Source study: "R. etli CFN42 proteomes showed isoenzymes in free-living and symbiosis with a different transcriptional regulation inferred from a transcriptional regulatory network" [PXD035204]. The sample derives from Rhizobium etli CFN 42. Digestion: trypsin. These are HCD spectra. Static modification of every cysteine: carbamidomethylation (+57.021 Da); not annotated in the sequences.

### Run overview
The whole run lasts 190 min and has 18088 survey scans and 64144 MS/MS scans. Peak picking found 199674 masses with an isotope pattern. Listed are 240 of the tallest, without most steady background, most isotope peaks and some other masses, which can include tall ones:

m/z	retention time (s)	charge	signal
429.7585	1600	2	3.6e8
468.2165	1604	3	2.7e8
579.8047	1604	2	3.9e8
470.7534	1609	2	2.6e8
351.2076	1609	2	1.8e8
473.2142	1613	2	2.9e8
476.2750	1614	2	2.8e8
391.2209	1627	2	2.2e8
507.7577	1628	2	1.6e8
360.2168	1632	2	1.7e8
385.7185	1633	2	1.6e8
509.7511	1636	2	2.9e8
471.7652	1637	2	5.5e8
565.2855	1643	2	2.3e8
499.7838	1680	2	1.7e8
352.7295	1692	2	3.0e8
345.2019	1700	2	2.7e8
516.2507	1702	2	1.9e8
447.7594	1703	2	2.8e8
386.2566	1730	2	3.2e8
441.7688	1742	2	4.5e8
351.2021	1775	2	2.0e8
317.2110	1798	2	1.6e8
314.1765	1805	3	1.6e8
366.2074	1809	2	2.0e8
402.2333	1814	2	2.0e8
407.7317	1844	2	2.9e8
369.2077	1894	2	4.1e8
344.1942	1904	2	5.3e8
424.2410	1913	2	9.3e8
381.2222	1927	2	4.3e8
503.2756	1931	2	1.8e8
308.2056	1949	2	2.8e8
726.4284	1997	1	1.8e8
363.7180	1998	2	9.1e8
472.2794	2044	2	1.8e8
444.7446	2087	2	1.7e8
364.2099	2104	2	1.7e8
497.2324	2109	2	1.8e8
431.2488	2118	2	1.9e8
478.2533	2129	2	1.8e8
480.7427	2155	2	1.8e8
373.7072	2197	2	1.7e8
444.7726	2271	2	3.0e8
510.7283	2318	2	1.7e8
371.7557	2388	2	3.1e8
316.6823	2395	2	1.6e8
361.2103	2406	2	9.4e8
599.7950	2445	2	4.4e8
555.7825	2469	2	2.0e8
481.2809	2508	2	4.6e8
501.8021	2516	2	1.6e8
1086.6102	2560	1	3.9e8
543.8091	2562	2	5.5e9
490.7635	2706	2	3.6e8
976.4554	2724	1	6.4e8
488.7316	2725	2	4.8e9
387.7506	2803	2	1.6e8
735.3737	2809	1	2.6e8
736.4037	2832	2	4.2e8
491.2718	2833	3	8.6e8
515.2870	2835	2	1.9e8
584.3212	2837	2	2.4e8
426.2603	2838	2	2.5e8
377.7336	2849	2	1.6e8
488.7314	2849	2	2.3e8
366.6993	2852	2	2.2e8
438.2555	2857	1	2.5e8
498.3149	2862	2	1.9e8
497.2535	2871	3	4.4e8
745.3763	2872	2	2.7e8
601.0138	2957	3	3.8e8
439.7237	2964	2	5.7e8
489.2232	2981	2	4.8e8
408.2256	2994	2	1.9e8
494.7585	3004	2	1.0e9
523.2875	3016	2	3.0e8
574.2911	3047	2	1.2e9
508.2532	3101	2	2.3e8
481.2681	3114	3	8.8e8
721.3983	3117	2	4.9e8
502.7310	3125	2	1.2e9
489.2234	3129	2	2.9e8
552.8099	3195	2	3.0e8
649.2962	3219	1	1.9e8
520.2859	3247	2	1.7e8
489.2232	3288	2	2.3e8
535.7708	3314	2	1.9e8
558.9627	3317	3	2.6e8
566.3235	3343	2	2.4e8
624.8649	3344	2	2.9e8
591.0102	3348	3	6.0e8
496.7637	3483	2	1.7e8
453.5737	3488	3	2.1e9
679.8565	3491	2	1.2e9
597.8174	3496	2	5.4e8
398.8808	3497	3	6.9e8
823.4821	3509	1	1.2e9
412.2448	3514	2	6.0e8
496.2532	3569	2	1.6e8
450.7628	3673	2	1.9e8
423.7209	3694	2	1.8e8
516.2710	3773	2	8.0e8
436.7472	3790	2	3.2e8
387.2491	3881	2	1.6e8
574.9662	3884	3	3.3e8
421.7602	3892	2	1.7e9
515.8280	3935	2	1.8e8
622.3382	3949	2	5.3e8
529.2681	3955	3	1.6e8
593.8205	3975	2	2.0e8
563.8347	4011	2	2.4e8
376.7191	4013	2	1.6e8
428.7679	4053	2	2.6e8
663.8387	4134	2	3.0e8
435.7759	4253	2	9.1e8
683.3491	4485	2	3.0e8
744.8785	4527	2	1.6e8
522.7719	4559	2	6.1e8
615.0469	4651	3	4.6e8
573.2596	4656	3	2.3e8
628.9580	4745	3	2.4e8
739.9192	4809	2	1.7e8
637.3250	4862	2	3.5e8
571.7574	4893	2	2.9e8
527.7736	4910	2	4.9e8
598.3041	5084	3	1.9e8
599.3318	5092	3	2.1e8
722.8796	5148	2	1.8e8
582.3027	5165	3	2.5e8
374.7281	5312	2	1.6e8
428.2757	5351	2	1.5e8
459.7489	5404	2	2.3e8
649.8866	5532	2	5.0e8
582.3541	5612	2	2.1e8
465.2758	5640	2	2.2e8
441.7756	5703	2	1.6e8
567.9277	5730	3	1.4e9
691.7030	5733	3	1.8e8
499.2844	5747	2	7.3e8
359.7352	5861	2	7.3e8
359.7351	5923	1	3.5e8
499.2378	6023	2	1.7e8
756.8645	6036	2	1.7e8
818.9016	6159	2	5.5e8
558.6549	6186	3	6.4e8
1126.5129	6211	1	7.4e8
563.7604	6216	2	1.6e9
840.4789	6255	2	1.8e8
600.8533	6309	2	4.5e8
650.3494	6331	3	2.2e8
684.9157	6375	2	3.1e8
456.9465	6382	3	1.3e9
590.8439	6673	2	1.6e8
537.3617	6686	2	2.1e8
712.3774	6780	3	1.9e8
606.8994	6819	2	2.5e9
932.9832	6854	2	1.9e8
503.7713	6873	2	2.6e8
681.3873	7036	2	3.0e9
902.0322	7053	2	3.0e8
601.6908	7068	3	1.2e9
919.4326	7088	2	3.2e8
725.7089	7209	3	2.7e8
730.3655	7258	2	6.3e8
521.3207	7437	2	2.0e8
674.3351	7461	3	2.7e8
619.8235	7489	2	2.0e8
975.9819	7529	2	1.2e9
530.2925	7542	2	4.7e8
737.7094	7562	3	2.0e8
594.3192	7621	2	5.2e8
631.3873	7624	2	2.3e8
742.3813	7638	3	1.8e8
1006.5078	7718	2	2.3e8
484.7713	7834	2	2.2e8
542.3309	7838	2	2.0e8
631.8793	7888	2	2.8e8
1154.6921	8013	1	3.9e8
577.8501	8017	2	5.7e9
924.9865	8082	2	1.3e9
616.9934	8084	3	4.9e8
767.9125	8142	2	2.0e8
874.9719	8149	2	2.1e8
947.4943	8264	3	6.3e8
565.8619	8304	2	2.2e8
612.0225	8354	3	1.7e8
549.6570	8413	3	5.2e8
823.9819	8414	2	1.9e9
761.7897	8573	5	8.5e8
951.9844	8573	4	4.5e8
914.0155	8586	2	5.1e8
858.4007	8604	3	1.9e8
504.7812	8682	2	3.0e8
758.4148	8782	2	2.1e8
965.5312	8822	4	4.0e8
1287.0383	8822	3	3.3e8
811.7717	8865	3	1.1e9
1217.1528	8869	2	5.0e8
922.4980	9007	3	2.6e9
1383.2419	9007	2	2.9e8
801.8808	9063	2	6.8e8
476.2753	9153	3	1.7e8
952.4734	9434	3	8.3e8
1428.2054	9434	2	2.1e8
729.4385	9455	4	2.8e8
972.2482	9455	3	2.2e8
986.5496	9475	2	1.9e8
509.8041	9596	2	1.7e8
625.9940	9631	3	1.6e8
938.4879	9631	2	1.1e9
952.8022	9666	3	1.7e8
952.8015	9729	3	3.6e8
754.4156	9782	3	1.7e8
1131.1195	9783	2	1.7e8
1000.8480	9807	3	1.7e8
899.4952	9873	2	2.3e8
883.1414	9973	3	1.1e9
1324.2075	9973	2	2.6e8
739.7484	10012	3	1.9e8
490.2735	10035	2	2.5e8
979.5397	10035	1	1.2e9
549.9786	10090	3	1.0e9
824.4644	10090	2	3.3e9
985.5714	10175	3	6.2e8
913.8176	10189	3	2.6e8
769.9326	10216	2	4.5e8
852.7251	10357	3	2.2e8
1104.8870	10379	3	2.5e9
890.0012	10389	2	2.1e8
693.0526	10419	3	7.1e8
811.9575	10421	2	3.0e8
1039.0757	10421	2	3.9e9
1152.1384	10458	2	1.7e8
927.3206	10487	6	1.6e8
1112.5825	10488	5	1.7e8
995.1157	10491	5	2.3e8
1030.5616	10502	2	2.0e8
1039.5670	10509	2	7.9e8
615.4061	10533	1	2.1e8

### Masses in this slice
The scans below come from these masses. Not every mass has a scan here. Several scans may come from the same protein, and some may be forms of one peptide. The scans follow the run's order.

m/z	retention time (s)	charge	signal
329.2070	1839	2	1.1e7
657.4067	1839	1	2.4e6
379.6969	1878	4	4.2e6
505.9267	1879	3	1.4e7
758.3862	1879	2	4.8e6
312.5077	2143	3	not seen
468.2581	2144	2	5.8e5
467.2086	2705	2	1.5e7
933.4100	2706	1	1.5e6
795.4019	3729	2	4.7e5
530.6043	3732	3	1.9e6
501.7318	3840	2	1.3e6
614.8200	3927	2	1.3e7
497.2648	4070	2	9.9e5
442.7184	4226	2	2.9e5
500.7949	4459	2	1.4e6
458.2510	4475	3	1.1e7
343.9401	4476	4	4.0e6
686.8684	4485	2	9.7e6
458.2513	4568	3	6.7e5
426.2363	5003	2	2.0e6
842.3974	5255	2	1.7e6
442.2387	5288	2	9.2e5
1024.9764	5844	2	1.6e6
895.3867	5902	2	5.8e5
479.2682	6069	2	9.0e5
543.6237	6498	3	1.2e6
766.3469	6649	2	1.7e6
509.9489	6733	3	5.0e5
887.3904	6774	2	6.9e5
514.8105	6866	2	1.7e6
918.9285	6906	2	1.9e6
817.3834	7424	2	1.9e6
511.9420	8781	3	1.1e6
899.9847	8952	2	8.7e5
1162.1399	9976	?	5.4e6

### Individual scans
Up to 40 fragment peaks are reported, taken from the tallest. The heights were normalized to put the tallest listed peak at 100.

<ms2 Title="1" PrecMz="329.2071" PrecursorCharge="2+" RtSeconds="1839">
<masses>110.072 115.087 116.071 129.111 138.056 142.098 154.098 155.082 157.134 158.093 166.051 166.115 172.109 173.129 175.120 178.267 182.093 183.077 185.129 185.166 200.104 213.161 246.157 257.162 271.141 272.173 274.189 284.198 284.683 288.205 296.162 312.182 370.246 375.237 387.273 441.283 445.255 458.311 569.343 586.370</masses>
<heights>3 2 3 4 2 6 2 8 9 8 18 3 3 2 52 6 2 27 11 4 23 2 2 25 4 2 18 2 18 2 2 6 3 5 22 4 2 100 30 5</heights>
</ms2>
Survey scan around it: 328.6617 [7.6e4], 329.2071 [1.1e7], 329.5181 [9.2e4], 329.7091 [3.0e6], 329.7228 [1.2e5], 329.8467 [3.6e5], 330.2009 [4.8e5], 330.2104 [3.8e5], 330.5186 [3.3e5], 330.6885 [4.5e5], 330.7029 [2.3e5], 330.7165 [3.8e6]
Best candidate: AGAAVIR
Assignment confidence: high
Also possible: none
From: a variant or close relative of Probable sarcosine oxidase protein (RHE_CH02857, Q2K6B1)
Peak annotations:
y1 +R	175.120
y2 +I	288.205
y3 +V	387.273
y4 +A	458.311
y6 +GA	586.370
b3 +AGA	200.104
b4 +A	271.141
y1-NH3	158.093
y3-NH3	370.246
y4-NH3	441.283
y6-NH3	569.343
b3-H2O	182.093
a3	172.109
int(VI-CO)	185.166
int(VI)	213.161
int(AVI)	284.198

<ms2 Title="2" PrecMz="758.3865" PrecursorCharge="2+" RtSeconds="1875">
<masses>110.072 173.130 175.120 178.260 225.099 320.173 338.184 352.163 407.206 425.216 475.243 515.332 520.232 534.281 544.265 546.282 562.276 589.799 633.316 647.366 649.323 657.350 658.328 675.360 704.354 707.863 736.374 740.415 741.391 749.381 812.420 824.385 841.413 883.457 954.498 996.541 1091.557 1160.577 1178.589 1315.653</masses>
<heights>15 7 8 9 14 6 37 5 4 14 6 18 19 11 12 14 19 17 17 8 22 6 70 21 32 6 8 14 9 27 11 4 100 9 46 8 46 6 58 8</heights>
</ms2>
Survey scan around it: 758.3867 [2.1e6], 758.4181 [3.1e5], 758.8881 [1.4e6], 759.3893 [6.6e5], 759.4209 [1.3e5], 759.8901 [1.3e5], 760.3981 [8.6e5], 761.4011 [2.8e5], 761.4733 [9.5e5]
Best candidate: TVHSHIHALGQCR
Assignment confidence: high
Also possible: none
From: prephenate dehydratase (pheA, Q2KDY0)
Peak annotations:
y1 +R	175.120
y4 +GQC	520.232
y5 +L	633.316
y6 +A	704.354
y7 +H	841.413
y8 +I	954.498
y9 +H	1091.557
y9++	546.282
y10 +S	1178.589
y10++	589.799
y11 +H	1315.653
y11++	658.328
y12++ +V	707.863
b3 +TVH	338.184
b4 +S	425.216
b5 +H	562.276
b6 +I	675.360
b7 +H	812.420
b8 +A	883.457
b9 +L	996.541
y7-NH3	824.385
y10-H2O	1160.577
y11-H2O++	649.323
b3-H2O	320.173
b4-H2O	407.206
b5-H2O	544.265
b6-H2O	657.350
a2	173.130
a5	534.281
a6	647.366
parent-H2O++	749.381
int(HS)	225.099
int(HSHI)	475.243
immonium H	110.072

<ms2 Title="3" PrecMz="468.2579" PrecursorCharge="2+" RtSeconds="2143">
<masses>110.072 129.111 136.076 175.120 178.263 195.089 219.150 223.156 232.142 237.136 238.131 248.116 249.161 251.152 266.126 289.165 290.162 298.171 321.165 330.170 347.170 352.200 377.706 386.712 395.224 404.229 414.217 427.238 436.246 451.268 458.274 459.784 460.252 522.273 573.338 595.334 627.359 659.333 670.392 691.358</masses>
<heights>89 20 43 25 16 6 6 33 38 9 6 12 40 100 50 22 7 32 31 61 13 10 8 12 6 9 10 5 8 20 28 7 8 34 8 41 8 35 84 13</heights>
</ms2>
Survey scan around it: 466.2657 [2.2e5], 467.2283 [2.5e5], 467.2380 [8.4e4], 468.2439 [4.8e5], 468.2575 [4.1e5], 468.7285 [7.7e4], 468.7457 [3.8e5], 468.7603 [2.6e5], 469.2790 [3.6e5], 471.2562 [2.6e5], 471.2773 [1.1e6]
Best candidate: AGHPLLDGR
Assignment confidence: high
Also possible: none
From: HTH-type transcriptional regulator PcaQ (pcaQ, B3Q154)
Peak annotations:
y1 +R	175.120
y2 +G	232.142
y3 +D	347.170
y4 +L	460.252
y5 +L	573.338
y6 +P	670.392
y7++ +H	404.229
b3 +AGH	266.126
y7-H2O++	395.224
b3-H2O	248.116
a3	238.131
immonium H	110.072

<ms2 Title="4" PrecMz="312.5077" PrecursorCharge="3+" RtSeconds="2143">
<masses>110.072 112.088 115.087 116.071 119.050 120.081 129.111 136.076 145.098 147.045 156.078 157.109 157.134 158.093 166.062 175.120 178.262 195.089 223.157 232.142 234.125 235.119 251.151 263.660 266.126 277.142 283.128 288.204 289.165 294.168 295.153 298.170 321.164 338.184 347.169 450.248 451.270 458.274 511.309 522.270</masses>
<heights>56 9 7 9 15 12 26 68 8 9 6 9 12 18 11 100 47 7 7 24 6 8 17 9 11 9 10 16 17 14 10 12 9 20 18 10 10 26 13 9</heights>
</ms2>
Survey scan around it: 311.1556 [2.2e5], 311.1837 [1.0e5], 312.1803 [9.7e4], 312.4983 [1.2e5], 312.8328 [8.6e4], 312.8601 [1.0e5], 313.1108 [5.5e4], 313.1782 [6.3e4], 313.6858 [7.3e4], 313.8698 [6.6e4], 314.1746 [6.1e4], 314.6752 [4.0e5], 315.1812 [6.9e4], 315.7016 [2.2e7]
Same neutral mass as scan 3, at another charge and at about the same time. Shared peaks include that scan's b3, y1, y2 and y3.
Best candidate: AGHPLLDGR
Assignment confidence: fairly high
Also possible: none
From: HTH-type transcriptional regulator PcaQ (pcaQ, B3Q154)
Peak annotations:
y1 +R	175.120
y2 +G	232.142
y3 +D	347.169
b3 +AGH	266.126
y1-H2O	157.109
y1-NH3	158.093
immonium H	110.072
immonium R-NH3	112.088

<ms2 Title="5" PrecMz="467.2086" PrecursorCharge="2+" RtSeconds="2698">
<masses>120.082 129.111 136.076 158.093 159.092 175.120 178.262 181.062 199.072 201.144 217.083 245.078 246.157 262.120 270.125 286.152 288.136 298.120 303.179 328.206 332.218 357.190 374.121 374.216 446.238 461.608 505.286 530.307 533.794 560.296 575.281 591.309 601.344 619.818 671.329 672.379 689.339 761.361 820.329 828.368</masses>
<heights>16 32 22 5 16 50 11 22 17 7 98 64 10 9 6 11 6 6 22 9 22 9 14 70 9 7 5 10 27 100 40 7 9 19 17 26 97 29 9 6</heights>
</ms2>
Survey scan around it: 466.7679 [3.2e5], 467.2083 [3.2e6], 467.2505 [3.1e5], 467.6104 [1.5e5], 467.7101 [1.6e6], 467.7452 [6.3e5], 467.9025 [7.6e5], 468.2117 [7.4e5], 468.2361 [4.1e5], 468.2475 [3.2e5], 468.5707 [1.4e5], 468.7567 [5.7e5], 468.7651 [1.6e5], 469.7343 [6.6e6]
Best candidate: DEEWAQR
Assignment confidence: high
Also possible: none
From: prephenate dehydratase (pheA, Q2KDY0)
Peak annotations:
y1 +R	175.120
y2 +Q	303.179
y3 +A	374.216
y4 +W	560.296
y5 +E	689.339
b2 +DE	245.078
b3 +E	374.121
y1-NH3	158.093
y2-NH3	286.152
y3-NH3	357.190
y5-H2O	671.329
a2	217.083
immonium W	159.092

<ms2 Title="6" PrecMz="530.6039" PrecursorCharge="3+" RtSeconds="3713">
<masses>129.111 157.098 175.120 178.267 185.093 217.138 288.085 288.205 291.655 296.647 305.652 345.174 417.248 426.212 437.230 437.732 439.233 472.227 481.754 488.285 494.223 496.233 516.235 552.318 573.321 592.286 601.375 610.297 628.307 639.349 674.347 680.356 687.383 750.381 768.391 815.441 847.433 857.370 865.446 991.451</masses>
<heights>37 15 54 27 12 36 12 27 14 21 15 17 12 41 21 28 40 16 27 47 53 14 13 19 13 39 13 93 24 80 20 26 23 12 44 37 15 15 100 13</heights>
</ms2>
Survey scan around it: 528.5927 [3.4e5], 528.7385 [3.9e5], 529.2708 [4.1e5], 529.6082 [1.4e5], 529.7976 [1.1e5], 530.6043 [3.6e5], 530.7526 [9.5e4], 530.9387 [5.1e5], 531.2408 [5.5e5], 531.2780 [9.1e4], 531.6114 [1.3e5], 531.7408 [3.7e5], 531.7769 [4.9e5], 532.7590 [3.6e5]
Best candidate: ETGRPSPPESLTYR
Assignment confidence: high
Also possible: none
From: Probable glutamine synthetase protein (RHE_CH01315, Q2KAL6)
Peak annotations:
y1 +R	175.120
y3 +TY	439.233
y4 +L	552.318
y5 +S	639.349
y6 +E	768.391
y7 +P	865.446
y8++ +P	481.754
y12++	680.356
b6	628.307
y6-H2O	750.381
y7-H2O	847.433
b4-H2O	426.212
b6-H2O	610.297
b6-H2O++	305.652
int(PS-CO)	157.098
int(PS)	185.093

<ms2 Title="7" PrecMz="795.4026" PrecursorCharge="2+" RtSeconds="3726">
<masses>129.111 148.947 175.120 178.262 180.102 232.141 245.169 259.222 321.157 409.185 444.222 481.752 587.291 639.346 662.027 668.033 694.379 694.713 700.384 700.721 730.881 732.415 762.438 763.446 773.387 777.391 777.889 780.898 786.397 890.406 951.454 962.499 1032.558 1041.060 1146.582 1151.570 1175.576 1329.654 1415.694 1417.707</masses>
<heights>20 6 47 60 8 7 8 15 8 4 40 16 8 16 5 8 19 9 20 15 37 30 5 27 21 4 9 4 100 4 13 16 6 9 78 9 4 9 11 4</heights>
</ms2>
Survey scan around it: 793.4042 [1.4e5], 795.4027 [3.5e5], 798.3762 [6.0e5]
The same neutral mass as scan 6, at another charge and at about the same time. Shared peaks include scan 6's y1, y5 and y8++.
Best candidate: ETGRPSPPESLTYR
Assignment confidence: fairly high
Also possible: none
From: Probable glutamine synthetase protein (RHE_CH01315, Q2KAL6)
Peak annotations:
y1 +R	175.120
y5	639.346
y8 +PPE	962.499
y8++	481.752
y10 +PS	1146.582
y13++ +TGR	730.881
b4	444.222
b9	951.454
b11 +SL	1151.570
b13 +TY	1415.694
y2-NH3	321.157
parent-H2O++	786.397

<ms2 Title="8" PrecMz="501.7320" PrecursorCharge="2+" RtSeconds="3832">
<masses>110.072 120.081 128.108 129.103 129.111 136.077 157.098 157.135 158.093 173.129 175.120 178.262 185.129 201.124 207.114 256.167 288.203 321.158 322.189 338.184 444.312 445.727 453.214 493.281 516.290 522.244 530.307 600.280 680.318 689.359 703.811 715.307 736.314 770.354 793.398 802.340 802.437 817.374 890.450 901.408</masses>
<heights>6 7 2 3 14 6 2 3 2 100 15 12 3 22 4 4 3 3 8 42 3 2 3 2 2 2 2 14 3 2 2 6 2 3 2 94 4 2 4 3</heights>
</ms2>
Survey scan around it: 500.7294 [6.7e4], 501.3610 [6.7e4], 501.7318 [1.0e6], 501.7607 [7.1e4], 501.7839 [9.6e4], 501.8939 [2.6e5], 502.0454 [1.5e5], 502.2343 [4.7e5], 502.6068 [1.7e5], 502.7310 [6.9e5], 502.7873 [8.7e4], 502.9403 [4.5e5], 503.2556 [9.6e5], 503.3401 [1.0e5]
Best candidate: TVSDFDYR
Assignment confidence: high
Also possible: none
From: Probable glutamine synthetase protein (RHE_CH01315, Q2KAL6)
Peak annotations:
y1 +R	175.120
y2 +Y	338.184
y3 +D	453.214
y4 +F	600.280
y5 +D	715.307
y6 +S	802.340
y7 +V	901.408
b2 +TV	201.124
y1-NH3	158.093
y2-NH3	321.158
a2	173.129
immonium F	120.081
immonium Y	136.077

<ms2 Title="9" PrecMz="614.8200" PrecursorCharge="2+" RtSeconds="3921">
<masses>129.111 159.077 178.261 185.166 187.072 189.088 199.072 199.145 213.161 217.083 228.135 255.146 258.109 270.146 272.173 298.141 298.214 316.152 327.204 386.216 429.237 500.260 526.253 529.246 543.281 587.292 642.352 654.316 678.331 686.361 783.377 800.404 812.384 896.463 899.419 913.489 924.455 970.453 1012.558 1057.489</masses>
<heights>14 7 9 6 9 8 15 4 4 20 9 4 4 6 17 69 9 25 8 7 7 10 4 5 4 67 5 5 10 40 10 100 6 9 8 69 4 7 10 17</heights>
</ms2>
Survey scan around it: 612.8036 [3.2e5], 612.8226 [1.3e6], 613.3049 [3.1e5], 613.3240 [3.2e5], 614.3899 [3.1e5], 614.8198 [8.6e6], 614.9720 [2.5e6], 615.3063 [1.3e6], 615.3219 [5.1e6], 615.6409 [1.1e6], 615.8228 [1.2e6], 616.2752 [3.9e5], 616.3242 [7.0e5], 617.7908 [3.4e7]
Best candidate: DTVLNVSNNPR
Assignment confidence: high
Also possible: none
From: Probable oligopeptide ABC transporter, substrate-binding protein (RHE_PB00126, Q2K249)
Peak annotations:
y2 +PR	272.173
y3 +N	386.216
y4 +N	500.260
y5 +S	587.292
y6 +V	686.361
y7 +N	800.404
y8 +L	913.489
y9 +V	1012.558
b2 +DT	217.083
b3 +V	316.152
b4 +L	429.237
b5 +N	543.281
b6 +V	642.352
y2-NH3	255.146
y7-NH3	783.377
y8-NH3	896.463
b2-H2O	199.072
b3-H2O	298.141
b5-NH3	526.253
a2	189.088
int(VL-CO)	185.166
int(VL)	213.161
int(LN)	228.135
int(VLN)	327.204

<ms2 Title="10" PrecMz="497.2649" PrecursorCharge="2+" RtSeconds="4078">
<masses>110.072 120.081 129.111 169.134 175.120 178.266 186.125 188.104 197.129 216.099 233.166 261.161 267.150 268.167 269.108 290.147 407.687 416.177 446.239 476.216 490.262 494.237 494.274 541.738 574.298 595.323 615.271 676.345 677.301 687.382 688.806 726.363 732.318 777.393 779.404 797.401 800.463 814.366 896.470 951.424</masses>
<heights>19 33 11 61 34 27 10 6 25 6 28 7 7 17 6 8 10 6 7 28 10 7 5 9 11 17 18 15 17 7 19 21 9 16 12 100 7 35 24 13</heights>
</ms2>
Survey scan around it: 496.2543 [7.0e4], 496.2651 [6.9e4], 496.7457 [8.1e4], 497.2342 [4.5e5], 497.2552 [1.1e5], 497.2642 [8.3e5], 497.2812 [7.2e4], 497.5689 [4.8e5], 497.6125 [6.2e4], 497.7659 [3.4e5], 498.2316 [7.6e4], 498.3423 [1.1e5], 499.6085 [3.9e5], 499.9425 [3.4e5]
Best candidate: PVAMTVYGR
Assignment confidence: high
Also possible: none
From: Probable sarcosine oxidase protein (RHE_CH02857, Q2K6B1)
Peak annotations:
y1 +R	175.120
y4 +VYG	494.274
y5 +T	595.323
y6 +M	726.363
y7 +A	797.401
y8 +V	896.470
b2 +PV	197.129
b3 +A	268.167
a2	169.134

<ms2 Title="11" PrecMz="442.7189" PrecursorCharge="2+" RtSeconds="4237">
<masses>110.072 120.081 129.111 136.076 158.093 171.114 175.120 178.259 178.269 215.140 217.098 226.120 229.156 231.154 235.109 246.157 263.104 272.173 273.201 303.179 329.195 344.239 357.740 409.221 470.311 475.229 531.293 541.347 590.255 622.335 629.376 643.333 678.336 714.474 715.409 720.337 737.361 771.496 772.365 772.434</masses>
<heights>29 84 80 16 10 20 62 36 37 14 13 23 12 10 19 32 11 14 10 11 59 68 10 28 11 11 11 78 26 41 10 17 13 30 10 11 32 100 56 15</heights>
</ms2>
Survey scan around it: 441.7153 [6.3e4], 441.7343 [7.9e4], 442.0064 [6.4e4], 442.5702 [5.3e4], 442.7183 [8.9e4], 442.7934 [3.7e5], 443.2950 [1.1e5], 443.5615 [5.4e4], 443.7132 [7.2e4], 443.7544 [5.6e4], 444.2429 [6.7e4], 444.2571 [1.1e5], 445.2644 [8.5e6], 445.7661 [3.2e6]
Best candidate: FDNVSFR
Assignment confidence: high
Also possible: none
From: Probable ABC transporter, ATP-binding protein (RHE_CH03040, Q2K5S9)
Peak annotations:
y1 +R	175.120
y3 +SF	409.221
y5 +NV	622.335
y6 +D	737.361
b2 +FD	263.104
y1-NH3	158.093
y6-NH3	720.337
a2	235.109
immonium F	120.081

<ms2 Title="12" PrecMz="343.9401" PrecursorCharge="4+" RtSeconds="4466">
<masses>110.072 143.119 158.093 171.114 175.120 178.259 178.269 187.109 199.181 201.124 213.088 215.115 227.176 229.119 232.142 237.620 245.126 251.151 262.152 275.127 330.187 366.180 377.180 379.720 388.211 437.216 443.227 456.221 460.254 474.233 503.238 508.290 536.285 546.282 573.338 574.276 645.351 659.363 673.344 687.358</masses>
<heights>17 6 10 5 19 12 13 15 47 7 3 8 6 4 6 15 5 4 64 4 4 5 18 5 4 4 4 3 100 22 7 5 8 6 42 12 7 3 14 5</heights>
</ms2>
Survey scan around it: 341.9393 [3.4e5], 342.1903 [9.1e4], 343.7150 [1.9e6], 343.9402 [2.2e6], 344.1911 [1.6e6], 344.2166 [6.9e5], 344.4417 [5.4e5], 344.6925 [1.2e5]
Best candidate: VADIHHLLPDSR
Assignment confidence: high
Also possible: none
From: prephenate dehydratase (pheA, Q2KDY0)
Peak annotations:
y1 +R	175.120
y2 +S	262.152
y3 +D	377.180
y4 +P	474.233
y4++	237.620
b2 +VA	171.114
b5 +DIH	536.285
b6 +H	673.344
y1-NH3	158.093
y2-NH3	245.126
y4-H2O	456.221
a2	143.119
a5	508.290
a6	645.351
int(DIH)	366.180
int(IHH)	388.211
int(ADIH)	437.216
int(DIHH)	503.238
immonium H	110.072

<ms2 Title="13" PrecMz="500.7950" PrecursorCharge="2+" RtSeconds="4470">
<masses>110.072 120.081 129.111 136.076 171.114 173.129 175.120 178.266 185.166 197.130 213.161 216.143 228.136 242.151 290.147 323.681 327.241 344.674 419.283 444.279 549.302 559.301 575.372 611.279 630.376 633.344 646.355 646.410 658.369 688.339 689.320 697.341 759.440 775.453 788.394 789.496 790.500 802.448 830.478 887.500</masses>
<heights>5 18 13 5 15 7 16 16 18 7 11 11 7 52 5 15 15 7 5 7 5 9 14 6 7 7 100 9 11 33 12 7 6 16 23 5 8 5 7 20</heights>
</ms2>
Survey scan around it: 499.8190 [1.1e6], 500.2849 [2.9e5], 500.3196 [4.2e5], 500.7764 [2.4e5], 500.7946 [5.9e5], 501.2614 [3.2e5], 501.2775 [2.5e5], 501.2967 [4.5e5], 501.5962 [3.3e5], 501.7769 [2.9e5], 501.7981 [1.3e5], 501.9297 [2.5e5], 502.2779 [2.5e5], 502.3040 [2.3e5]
Best candidate: IGALPTVSSR
Assignment confidence: high
Also possible: none
From: HTH-type transcriptional regulator PcaQ (pcaQ, B3Q154)
Peak annotations:
y1 +R	175.120
y5	549.302
y6 +P	646.355
y6++	323.681
y7 +L	759.440
y8 +A	830.478
y9 +G	887.500
b2 +IG	171.114
b3 +A	242.151

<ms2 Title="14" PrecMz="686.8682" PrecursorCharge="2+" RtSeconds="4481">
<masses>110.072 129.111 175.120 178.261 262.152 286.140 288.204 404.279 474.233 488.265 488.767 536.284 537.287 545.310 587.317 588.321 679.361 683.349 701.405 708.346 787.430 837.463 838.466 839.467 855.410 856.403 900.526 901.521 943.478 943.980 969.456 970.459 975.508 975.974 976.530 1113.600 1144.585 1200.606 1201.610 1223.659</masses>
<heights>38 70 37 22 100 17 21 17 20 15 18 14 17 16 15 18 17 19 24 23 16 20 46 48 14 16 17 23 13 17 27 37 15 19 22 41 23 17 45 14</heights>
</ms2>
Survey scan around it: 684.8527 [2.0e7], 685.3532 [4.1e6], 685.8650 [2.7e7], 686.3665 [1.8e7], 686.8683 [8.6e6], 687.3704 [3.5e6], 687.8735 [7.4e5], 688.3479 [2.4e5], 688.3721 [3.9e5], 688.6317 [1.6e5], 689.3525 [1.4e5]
The same neutral mass as scan 12, in a different charge state and at about the same time. Shared peaks include that scan's b5, y1, y2 and y4.
Best candidate: VADIHHLLPDSR
Assignment confidence: fairly high
Also possible: none
From: prephenate dehydratase (pheA, Q2KDY0)
Peak annotations:
y1 +R	175.120
y2 +S	262.152
y4 +PD	474.233
y5 +L	587.317
y7 +HL	837.463
b3 +VAD	286.140
b5 +IH	536.284
immonium H	110.072

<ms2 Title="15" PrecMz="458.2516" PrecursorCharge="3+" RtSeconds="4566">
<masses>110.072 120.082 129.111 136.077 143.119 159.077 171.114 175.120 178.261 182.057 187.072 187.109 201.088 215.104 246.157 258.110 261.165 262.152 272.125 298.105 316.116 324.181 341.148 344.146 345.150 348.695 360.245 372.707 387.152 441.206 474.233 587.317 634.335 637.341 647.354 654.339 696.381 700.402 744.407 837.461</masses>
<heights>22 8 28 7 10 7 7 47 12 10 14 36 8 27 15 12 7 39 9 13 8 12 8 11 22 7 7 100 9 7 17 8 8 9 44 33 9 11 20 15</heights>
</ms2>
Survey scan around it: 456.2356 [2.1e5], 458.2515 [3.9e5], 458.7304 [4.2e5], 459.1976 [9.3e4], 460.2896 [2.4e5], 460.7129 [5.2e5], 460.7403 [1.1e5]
The same neutral mass as scan 12, at another charge, but 2 min later. The peaks in common include that scan's b2, y1, y2 and y4.
Best candidate: VADIHHLLPDSR
Assignment confidence: high
Also possible: none
From: prephenate dehydratase (pheA, Q2KDY0)
Peak annotations:
y1 +R	175.120
y2 +S	262.152
y4 +PD	474.233
y5 +L	587.317
y6 +L	700.402
y7 +H	837.461
y11++	637.341
b2 +VA	171.114
a2	143.119
immonium H	110.072

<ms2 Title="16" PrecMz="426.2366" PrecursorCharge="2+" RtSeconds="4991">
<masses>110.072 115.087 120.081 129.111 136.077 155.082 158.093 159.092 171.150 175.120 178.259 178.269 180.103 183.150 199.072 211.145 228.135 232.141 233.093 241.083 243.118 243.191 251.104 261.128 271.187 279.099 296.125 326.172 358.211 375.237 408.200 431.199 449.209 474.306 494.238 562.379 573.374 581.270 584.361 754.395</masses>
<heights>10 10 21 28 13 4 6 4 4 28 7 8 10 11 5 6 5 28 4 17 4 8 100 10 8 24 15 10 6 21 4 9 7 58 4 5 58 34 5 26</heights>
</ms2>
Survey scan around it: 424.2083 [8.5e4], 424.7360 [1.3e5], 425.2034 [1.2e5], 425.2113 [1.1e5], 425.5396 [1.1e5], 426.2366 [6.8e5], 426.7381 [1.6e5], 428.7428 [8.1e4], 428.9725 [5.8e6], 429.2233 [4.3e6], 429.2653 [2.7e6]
Best candidate: DYVVSIR
Assignment confidence: fairly high
Also possible: none
From: Probable sarcosine oxidase protein (RHE_CH02857, Q2K6B1)
Peak annotations:
y1 +R	175.120
y3 +SI	375.237
y4 +V	474.306
y5 +V	573.374
b2 +DY	279.099
y1-NH3	158.093
y3-NH3	358.211
a2	251.104
immonium Y	136.077

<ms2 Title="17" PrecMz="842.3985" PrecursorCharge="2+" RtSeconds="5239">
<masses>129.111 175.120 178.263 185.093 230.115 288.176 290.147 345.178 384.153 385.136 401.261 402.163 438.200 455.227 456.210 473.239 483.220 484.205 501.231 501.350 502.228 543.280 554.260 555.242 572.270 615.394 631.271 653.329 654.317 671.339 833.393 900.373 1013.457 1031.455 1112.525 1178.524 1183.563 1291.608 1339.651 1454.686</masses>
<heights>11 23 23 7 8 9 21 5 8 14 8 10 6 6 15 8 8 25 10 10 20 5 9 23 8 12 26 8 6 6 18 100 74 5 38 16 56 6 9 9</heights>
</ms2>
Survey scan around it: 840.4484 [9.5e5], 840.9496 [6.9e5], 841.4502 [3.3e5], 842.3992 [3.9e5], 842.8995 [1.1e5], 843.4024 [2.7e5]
Best candidate: QTDGVAVIGPDEPDDR
Assignment confidence: high
Also possible: none
From: Probable sarcosine oxidase protein (RHE_CH02857, Q2K6B1)
Peak annotations:
y1 +R	175.120
y2 +D	290.147
y4 +PD	502.228
y5 +E	631.271
y8 +GPD	900.373
y9 +I	1013.457
y10 +V	1112.525
y11 +A	1183.563
y13 +GV	1339.651
y14 +D	1454.686
b2 +QT	230.115
b4 +DG	402.163
b5 +V	501.231
b6 +A	572.270
b7 +V	671.339
b4-H2O	384.153
b4-NH3	385.136
b5-H2O	483.220
b5-NH3	484.205
b6-H2O	554.260
b6-NH3	555.242
b7-H2O	653.329
b7-NH3	654.317
a5	473.239
parent-H2O++	833.393

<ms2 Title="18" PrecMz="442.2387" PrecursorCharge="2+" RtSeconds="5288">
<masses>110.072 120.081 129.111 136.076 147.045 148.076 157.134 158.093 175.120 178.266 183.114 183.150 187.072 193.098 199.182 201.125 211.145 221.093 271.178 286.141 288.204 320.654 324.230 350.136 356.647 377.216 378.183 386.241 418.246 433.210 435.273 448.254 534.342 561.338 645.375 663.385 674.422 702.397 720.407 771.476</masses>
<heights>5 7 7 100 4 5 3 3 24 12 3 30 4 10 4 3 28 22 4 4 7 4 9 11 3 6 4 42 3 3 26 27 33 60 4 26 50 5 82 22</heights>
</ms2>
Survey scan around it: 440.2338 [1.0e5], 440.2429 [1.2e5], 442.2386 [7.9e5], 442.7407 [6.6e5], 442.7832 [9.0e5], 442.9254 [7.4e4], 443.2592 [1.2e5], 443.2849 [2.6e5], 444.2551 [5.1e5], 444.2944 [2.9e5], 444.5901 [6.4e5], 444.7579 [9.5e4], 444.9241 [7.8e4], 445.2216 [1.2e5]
Best candidate: YGEVFLR
Assignment confidence: high
Also possible: none
From: HTH-type transcriptional regulator PcaQ (pcaQ, B3Q154)
Peak annotations:
y1 +R	175.120
y2 +L	288.204
y3 +F	435.273
y4 +V	534.342
y5 +E	663.385
y6 +G	720.407
b2 +YG	221.093
b3 +E	350.136
y1-NH3	158.093
y2-NH3	271.178
y3-NH3	418.246
y5-H2O	645.375
y6-H2O	702.397
a2	193.098
int(GE)	187.072
int(GEV)	286.141
int(GEVF)	433.210
immonium F	120.081
immonium Y	136.076
Further peaks fit a co-eluting peptide: LPLLATTR (2+), giving b2 211.145, b3 324.230, y3 377.216, y4 448.254, y5 561.338, y6 674.422, y7 771.476

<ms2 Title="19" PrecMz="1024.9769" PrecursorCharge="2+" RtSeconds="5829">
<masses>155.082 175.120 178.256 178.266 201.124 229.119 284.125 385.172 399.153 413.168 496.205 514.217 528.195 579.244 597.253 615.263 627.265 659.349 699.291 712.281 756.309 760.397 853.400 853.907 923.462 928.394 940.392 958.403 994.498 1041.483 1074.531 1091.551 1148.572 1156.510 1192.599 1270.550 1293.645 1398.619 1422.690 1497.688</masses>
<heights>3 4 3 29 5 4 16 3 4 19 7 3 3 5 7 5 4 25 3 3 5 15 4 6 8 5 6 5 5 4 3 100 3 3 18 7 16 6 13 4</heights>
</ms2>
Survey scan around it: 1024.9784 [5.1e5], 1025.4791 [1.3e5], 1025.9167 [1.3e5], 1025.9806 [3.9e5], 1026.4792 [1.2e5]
Best candidate: DLDPGEETTPAYTPANTTR
Assignment confidence: high
Also possible: none
From: Probable glutamine synthetase protein (RHE_CH01315, Q2KAL6)
Peak annotations:
y1 +R	175.120
y6	659.349
y7 +T	760.397
y8 +Y	923.462
y9 +A	994.498
y10 +P	1091.551
y11 +T	1192.599
y12 +T	1293.645
y13 +E	1422.690
y16++ +PGE	853.400
b2 +DL	229.119
b6	627.265
b7 +E	756.309
b9 +TT	958.403
y10-NH3	1074.531
b9-H2O	940.392
a2	201.124
int(PG)	155.082
int(PGE)	284.125
int(DPGE)	399.153
int(PGEE)	413.168
int(PGEET)	514.217
int(PGEETT)	615.263
y16++ isotope	853.907

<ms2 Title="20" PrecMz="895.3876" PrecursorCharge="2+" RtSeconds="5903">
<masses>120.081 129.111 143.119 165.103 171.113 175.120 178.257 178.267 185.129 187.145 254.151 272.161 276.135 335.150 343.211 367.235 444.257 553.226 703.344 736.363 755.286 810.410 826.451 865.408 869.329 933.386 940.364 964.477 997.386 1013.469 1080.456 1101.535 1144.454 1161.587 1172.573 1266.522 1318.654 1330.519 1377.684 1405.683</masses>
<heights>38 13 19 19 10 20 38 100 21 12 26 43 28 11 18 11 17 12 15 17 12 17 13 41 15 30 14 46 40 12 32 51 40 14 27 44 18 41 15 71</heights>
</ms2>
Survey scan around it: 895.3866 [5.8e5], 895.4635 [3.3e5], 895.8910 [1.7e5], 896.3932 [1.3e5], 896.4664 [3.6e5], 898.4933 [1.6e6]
Best candidate: IAFQGEFGANSDM(ox)ACR
Assignment confidence: high
Also possible: none
From: prephenate dehydratase (pheA, Q2KDY0)
Peak annotations:
y1 +R	175.120
y2 +C	335.150
y4 +M(ox)A	553.226
y6 +SD	755.286
y7 +N	869.329
y8 +A	940.364
y9 +G	997.386
y10 +F	1144.454
y12 +GE	1330.519
b2 +IA	185.129
y9-CH4SO	933.386
y10-CH4SO	1080.456
y12-CH4SO	1266.522
int(FGA)	276.135
immonium F	120.081

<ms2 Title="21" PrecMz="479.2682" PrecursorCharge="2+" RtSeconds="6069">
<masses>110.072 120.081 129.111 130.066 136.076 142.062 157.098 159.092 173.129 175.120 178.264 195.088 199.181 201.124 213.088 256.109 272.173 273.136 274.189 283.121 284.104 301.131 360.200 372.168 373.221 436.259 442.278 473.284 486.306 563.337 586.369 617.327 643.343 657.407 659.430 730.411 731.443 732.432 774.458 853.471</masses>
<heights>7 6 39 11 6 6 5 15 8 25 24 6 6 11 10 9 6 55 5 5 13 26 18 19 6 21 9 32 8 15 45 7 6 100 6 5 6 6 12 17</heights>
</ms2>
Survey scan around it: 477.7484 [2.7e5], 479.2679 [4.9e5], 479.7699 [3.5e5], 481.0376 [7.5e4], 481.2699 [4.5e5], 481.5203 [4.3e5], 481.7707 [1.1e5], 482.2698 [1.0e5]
Best candidate: NWALLANR
Assignment confidence: high
Also possible: none
From: Probable sarcosine oxidase protein (RHE_CH02857, Q2K6B1)
Peak annotations:
y1 +R	175.120
y3 +AN	360.200
y4 +L	473.284
y5 +L	586.369
y6 +A	657.407
b2 +NW	301.131
b3 +A	372.168
b2-H2O	283.121
b2-NH3	284.104
a2	273.136
immonium W	159.092

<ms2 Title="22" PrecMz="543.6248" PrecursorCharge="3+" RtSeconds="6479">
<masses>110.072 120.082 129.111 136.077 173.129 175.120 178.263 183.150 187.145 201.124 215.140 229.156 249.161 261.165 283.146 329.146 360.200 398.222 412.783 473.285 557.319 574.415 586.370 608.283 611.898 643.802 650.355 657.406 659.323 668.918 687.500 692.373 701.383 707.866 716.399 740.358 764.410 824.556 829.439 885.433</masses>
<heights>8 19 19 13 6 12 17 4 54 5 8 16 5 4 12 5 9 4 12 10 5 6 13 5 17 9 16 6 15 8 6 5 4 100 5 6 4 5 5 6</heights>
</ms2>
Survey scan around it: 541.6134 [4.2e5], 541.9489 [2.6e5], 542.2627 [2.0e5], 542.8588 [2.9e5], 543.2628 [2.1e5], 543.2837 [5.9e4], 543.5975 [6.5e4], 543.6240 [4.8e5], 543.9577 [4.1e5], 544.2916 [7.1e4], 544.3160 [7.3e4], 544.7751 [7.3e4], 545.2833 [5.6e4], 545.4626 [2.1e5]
Against scan 21, this peptide measures about 671.33 Da heavier. Shared peaks include that scan's y1, y3, y4, y5 and y6.
Best candidate: TIDADRNWALLANR
Assignment confidence: high
Also possible: none
From: Probable sarcosine oxidase protein (RHE_CH02857, Q2K6B1)
Peak annotations:
y1 +R	175.120
y3 +AN	360.200
y4 +L	473.285
y5 +L	586.370
y6 +A	657.406
y9++ +RNW	557.319
y11++ +AD	650.355
y12++ +D	707.866
y13++ +I	764.410
b2 +TI	215.140
a2	187.145

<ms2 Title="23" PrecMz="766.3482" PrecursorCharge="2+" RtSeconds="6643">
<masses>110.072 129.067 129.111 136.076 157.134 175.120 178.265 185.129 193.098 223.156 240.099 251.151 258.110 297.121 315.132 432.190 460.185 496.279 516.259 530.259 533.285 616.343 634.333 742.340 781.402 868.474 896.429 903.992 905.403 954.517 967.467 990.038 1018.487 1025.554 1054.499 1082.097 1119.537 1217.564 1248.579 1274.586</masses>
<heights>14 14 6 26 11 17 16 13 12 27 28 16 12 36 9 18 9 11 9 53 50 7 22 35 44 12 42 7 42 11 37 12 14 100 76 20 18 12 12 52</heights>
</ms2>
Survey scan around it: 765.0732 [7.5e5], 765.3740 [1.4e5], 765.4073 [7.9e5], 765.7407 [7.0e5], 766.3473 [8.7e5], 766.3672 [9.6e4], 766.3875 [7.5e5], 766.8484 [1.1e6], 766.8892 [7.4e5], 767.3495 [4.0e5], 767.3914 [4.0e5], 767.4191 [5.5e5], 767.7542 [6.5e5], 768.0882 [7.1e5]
Best candidate: EQGYSADFTPNFR
Assignment confidence: high
Also possible: none
From: Probable sarcosine oxidase protein (RHE_CH02857, Q2K6B1)
Peak annotations:
y1 +R	175.120
y4 +PNF	533.285
y5 +T	634.333
y6 +F	781.402
y7 +D	896.429
y8 +A	967.467
y9 +S	1054.499
y10 +Y	1217.564
y11 +G	1274.586
b2 +EQ	258.110
b3 +G	315.132
y4-NH3	516.259
b2-H2O	240.099
b3-H2O	297.121
b4-H2O	460.185
immonium Y	136.076

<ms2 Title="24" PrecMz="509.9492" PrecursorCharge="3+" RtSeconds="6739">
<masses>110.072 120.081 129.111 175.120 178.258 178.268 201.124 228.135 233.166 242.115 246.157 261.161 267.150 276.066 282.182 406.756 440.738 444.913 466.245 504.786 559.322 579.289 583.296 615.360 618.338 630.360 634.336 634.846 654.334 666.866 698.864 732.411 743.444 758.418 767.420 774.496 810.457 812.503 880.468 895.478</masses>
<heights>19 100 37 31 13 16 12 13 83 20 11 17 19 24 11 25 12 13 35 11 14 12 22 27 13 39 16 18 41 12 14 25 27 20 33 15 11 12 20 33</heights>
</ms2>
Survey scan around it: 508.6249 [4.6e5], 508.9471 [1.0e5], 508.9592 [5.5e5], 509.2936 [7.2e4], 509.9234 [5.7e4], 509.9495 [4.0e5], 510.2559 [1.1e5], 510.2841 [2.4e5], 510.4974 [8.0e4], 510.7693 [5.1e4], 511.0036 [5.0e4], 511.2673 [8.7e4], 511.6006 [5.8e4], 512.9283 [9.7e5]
Best candidate: FLSTALQLAAHEAR
Assignment confidence: high
Also possible: none
From: Probable ATPase (ATP-binding) protein (RHE_PD00006, Q8KKT3)
Peak annotations:
y1 +R	175.120
y2 +A	246.157
y5 +AHE	583.296
y6 +A	654.334
y7 +L	767.420
y8 +Q	895.478
y9++ +L	504.786
b2 +FL	261.161
a2	233.166
int(LS)	201.124
immonium H	110.072
immonium F	120.081

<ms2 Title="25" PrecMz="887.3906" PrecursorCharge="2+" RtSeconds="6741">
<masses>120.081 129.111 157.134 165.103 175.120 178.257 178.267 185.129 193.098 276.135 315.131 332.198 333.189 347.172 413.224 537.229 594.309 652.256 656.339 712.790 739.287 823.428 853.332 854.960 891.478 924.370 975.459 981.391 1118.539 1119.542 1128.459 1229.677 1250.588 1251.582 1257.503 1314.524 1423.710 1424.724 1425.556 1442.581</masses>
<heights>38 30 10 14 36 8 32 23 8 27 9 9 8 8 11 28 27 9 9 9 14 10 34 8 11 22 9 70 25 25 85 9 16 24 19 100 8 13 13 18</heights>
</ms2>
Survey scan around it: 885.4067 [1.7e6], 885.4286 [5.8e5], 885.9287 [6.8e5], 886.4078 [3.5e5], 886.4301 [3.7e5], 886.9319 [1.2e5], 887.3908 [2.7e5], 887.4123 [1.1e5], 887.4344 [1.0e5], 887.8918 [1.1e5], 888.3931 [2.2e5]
Relative to scan 20, the neutral mass is about 15.99 Da lighter. The peaks in common include scan 20's b2 and y1. Shifted by that mass: scan 20's y4 to 537.229, y6 to 739.287, y7 to 853.332, y8 to 924.370, y9 to 981.391.
Best candidate: IAFQGEFGANSDMACR
Assignment confidence: high
Also possible: none
From: prephenate dehydratase (pheA, Q2KDY0)
Peak annotations:
y1 +R	175.120
y4 +MAC	537.229
y5 +D	652.256
y6 +S	739.287
y7 +N	853.332
y8 +A	924.370
y9 +G	981.391
y10 +F	1128.459
y11 +E	1257.503
y12 +G	1314.524
y13 +Q	1442.581
b2 +IA	185.129
b3 +F	332.198
y13-NH3	1425.556
y13-H2O++	712.790
a2	157.134
int(FQ)	276.135
int(QGE)	315.131
int(AFQ)	347.172
immonium F	120.081

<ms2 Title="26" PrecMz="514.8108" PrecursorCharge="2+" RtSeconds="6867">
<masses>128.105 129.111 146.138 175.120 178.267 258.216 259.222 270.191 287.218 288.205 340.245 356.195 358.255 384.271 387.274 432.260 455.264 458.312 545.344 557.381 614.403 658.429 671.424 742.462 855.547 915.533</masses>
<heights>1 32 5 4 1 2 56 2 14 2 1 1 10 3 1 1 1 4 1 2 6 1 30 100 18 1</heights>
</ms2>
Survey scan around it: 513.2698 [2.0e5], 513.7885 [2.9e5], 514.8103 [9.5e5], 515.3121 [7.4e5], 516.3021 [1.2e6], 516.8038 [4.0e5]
Best candidate: LGAELLLSGR
Assignment confidence: fairly high
Also possible: none
From: Probable sarcosine oxidase protein (RHE_CH02857, Q2K6B1)
Peak annotations:
y1 +R	175.120
y4 +LSG	432.260
y5 +L	545.344
y6 +L	658.429
y9 +GAE	915.533

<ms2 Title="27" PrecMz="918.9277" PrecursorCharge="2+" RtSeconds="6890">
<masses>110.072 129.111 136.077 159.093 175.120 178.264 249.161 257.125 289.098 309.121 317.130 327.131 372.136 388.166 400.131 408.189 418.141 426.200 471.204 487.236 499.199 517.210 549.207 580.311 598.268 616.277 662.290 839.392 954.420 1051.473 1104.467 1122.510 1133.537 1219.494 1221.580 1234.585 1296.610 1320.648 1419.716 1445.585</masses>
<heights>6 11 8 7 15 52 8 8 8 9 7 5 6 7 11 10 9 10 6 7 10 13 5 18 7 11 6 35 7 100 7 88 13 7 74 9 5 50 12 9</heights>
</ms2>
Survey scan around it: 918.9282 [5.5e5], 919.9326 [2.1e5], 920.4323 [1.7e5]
Best candidate: EAGCVVVAPDGSDYLER
Assignment confidence: high
Also possible: none
From: Probable sarcosine oxidase protein (RHE_CH02857, Q2K6B1)
Peak annotations:
y1 +R	175.120
y4 +YLE	580.311
y7 +GSD	839.392
y8 +D	954.420
y9 +P	1051.473
y10 +A	1122.510
y11 +V	1221.580
y12 +V	1320.648
y13 +V	1419.716
b4	418.141
b5 +V	517.210
b6 +V	616.277
b4-H2O	400.131
b5-H2O	499.199
b6-H2O	598.268
int(AGC)	289.098
int(GCV)	317.130
int(AGCV)	388.166
immonium Y	136.077

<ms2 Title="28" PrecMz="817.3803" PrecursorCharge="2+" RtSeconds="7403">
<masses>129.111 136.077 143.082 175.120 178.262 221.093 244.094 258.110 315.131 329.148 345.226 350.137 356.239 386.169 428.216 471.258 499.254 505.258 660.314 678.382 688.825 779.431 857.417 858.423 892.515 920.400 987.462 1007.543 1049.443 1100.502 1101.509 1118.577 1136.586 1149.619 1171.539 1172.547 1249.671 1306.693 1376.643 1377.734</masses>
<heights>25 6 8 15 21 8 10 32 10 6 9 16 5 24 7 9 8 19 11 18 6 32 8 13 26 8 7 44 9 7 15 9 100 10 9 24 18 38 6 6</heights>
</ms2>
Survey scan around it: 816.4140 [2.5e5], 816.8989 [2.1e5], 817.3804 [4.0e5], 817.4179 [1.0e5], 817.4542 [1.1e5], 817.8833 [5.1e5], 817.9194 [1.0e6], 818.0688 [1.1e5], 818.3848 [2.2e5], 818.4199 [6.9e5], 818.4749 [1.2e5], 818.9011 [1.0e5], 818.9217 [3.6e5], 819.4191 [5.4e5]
Best candidate: YGEIANESGIDFYR
Assignment confidence: fairly high
Also possible: none
From: Probable sarcosine oxidase protein (RHE_CH02857, Q2K6B1)
Peak annotations:
y1 +R	175.120
y7	857.417
y9 +NE	1100.502
y10 +A	1171.539
b2 +YG	221.093
b3 +E	350.137
immonium Y	136.077

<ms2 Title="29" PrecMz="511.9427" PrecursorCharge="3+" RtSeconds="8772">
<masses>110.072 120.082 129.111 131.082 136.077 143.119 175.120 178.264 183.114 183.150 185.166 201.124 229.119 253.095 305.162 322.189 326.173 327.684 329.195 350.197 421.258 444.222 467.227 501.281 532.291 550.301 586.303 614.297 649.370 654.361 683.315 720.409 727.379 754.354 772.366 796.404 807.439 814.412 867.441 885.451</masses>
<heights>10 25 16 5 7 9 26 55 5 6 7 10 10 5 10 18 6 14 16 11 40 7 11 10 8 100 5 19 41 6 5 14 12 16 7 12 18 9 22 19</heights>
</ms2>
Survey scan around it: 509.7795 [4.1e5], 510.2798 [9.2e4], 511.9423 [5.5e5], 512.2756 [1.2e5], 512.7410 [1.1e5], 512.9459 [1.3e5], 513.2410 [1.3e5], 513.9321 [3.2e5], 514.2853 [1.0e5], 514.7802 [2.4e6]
Best candidate: LTHDFLSAVEVFR
Assignment confidence: high
Also possible: none
From: Probable glutamine synthetase protein (RHE_CH01315, Q2KAL6)
Peak annotations:
y1 +R	175.120
y2 +F	322.189
y3 +V	421.258
y4 +E	550.301
y5 +V	649.370
y6 +A	720.409
y7 +S	807.439
b4	467.227
b5 +F	614.297
b6 +L	727.379
b7 +S	814.412
b8 +A	885.451
y2-NH3	305.162
y4-H2O	532.291
b7-H2O	796.404
b8-H2O	867.441
a5	586.303
int(LS-H2O)	183.114
int(LS)	201.124
int(VE)	229.119
int(HD)	253.095
immonium H	110.072
immonium F	120.082

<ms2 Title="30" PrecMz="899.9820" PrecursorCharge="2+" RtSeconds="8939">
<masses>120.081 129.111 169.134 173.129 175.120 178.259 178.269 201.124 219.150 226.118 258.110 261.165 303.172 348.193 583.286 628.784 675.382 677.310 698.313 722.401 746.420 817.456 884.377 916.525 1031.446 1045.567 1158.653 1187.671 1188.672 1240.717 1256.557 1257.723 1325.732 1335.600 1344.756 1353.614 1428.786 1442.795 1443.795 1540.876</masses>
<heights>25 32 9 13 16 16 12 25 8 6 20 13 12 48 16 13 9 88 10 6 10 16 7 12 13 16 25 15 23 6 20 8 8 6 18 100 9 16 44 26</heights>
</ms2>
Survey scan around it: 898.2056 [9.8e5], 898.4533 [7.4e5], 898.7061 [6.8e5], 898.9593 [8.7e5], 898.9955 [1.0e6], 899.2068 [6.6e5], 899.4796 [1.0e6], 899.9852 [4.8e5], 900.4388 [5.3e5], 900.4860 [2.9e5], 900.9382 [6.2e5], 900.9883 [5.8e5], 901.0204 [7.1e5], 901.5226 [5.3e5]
Best candidate: ADAVPSAPQSILMQTIR as its M+1 isotope
Assignment confidence: low
Also possible: none
From: HTH-type transcriptional regulator PcaQ (pcaQ, B3Q154), if the peptide is right
Peak annotations:
y1 +R	175.120
y11	1257.723
y12 +S	1344.756
y14 +VP	1540.876
b3 +ADA	258.110
y11-NH3	1240.717

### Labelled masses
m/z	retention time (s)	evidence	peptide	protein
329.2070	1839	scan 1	AGAAVIR	a variant or close relative of Probable sarcosine oxidase protein (Q2K6B1)
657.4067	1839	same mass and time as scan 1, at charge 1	AGAAVIR	a variant or close relative of Probable sarcosine oxidase protein (Q2K6B1)
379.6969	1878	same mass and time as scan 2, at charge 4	TVHSHIHALGQCR	pheA
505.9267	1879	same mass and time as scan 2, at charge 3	TVHSHIHALGQCR	pheA
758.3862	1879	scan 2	TVHSHIHALGQCR	pheA
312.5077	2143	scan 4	AGHPLLDGR	pcaQ
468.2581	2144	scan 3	AGHPLLDGR	pcaQ
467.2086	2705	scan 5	DEEWAQR	pheA
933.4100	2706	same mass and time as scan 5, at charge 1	DEEWAQR	pheA
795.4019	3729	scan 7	ETGRPSPPESLTYR	Probable glutamine synthetase protein (Q2KAL6)
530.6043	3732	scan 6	ETGRPSPPESLTYR	Probable glutamine synthetase protein (Q2KAL6)
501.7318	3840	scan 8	TVSDFDYR	Probable glutamine synthetase protein (Q2KAL6)
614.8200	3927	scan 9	DTVLNVSNNPR	Probable oligopeptide ABC transporter, substrate-binding protein (Q2K249)
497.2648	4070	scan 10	PVAMTVYGR	Probable sarcosine oxidase protein (Q2K6B1)
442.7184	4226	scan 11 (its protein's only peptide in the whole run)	FDNVSFR	Probable ABC transporter, ATP-binding protein (Q2K5S9) (rests on one peptide)
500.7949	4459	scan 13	IGALPTVSSR	pcaQ
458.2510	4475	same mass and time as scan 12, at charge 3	VADIHHLLPDSR	pheA
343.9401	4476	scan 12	VADIHHLLPDSR	pheA
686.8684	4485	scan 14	VADIHHLLPDSR	pheA
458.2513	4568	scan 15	VADIHHLLPDSR	pheA
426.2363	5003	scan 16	DYVVSIR	Probable sarcosine oxidase protein (Q2K6B1)
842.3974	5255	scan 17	QTDGVAVIGPDEPDDR	Probable sarcosine oxidase protein (Q2K6B1)
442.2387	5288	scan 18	YGEVFLR	pcaQ
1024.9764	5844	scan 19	DLDPGEETTPAYTPANTTR	Probable glutamine synthetase protein (Q2KAL6)
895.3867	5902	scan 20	IAFQGEFGANSDM(ox)ACR	pheA
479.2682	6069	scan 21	NWALLANR	Probable sarcosine oxidase protein (Q2K6B1)
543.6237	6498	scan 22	TIDADRNWALLANR	Probable sarcosine oxidase protein (Q2K6B1)
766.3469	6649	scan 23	EQGYSADFTPNFR	Probable sarcosine oxidase protein (Q2K6B1)
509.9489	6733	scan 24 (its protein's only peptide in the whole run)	FLSTALQLAAHEAR	Probable ATPase (ATP-binding) protein (Q8KKT3) (rests on one peptide)
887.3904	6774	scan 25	IAFQGEFGANSDMACR	pheA
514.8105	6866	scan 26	LGAELLLSGR	Probable sarcosine oxidase protein (Q2K6B1)
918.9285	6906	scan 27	EAGCVVVAPDGSDYLER	Probable sarcosine oxidase protein (Q2K6B1)
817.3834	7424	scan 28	YGEIANESGIDFYR	Probable sarcosine oxidase protein (Q2K6B1)
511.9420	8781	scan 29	LTHDFLSAVEVFR	Probable glutamine synthetase protein (Q2KAL6)
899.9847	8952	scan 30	ADAVPSAPQSILMQTIR as its M+1 isotope (only a guess)	pcaQ, if the peptide is right
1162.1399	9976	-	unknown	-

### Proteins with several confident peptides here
- Scans 1, 10, 16, 17, 21, 22, 23, 26, 27 and 28: 10 peptides of Probable sarcosine oxidase protein (RHE_CH02857, Q2K6B1) or of its close relatives.
- Scans 2, 5, 12, 14, 15, 20 and 25: 4 peptides of prephenate dehydratase (pheA, Q2KDY0). These scans cover residues 8-23, 64-75, 103-115 and 183-189 of its 284 residues.
- Scans 3, 4, 13 and 18: 3 peptides of HTH-type transcriptional regulator PcaQ (pcaQ, B3Q154). These scans cover residues 65-71, 100-109 and 178-186 of its 305 residues. Scan 30 may belong here too.
- Scans 6, 7, 8, 19 and 29: 4 peptides of Probable glutamine synthetase protein (RHE_CH01315, Q2KAL6). These scans cover residues 144-157, 369-400 and 431-438 of its 444 residues.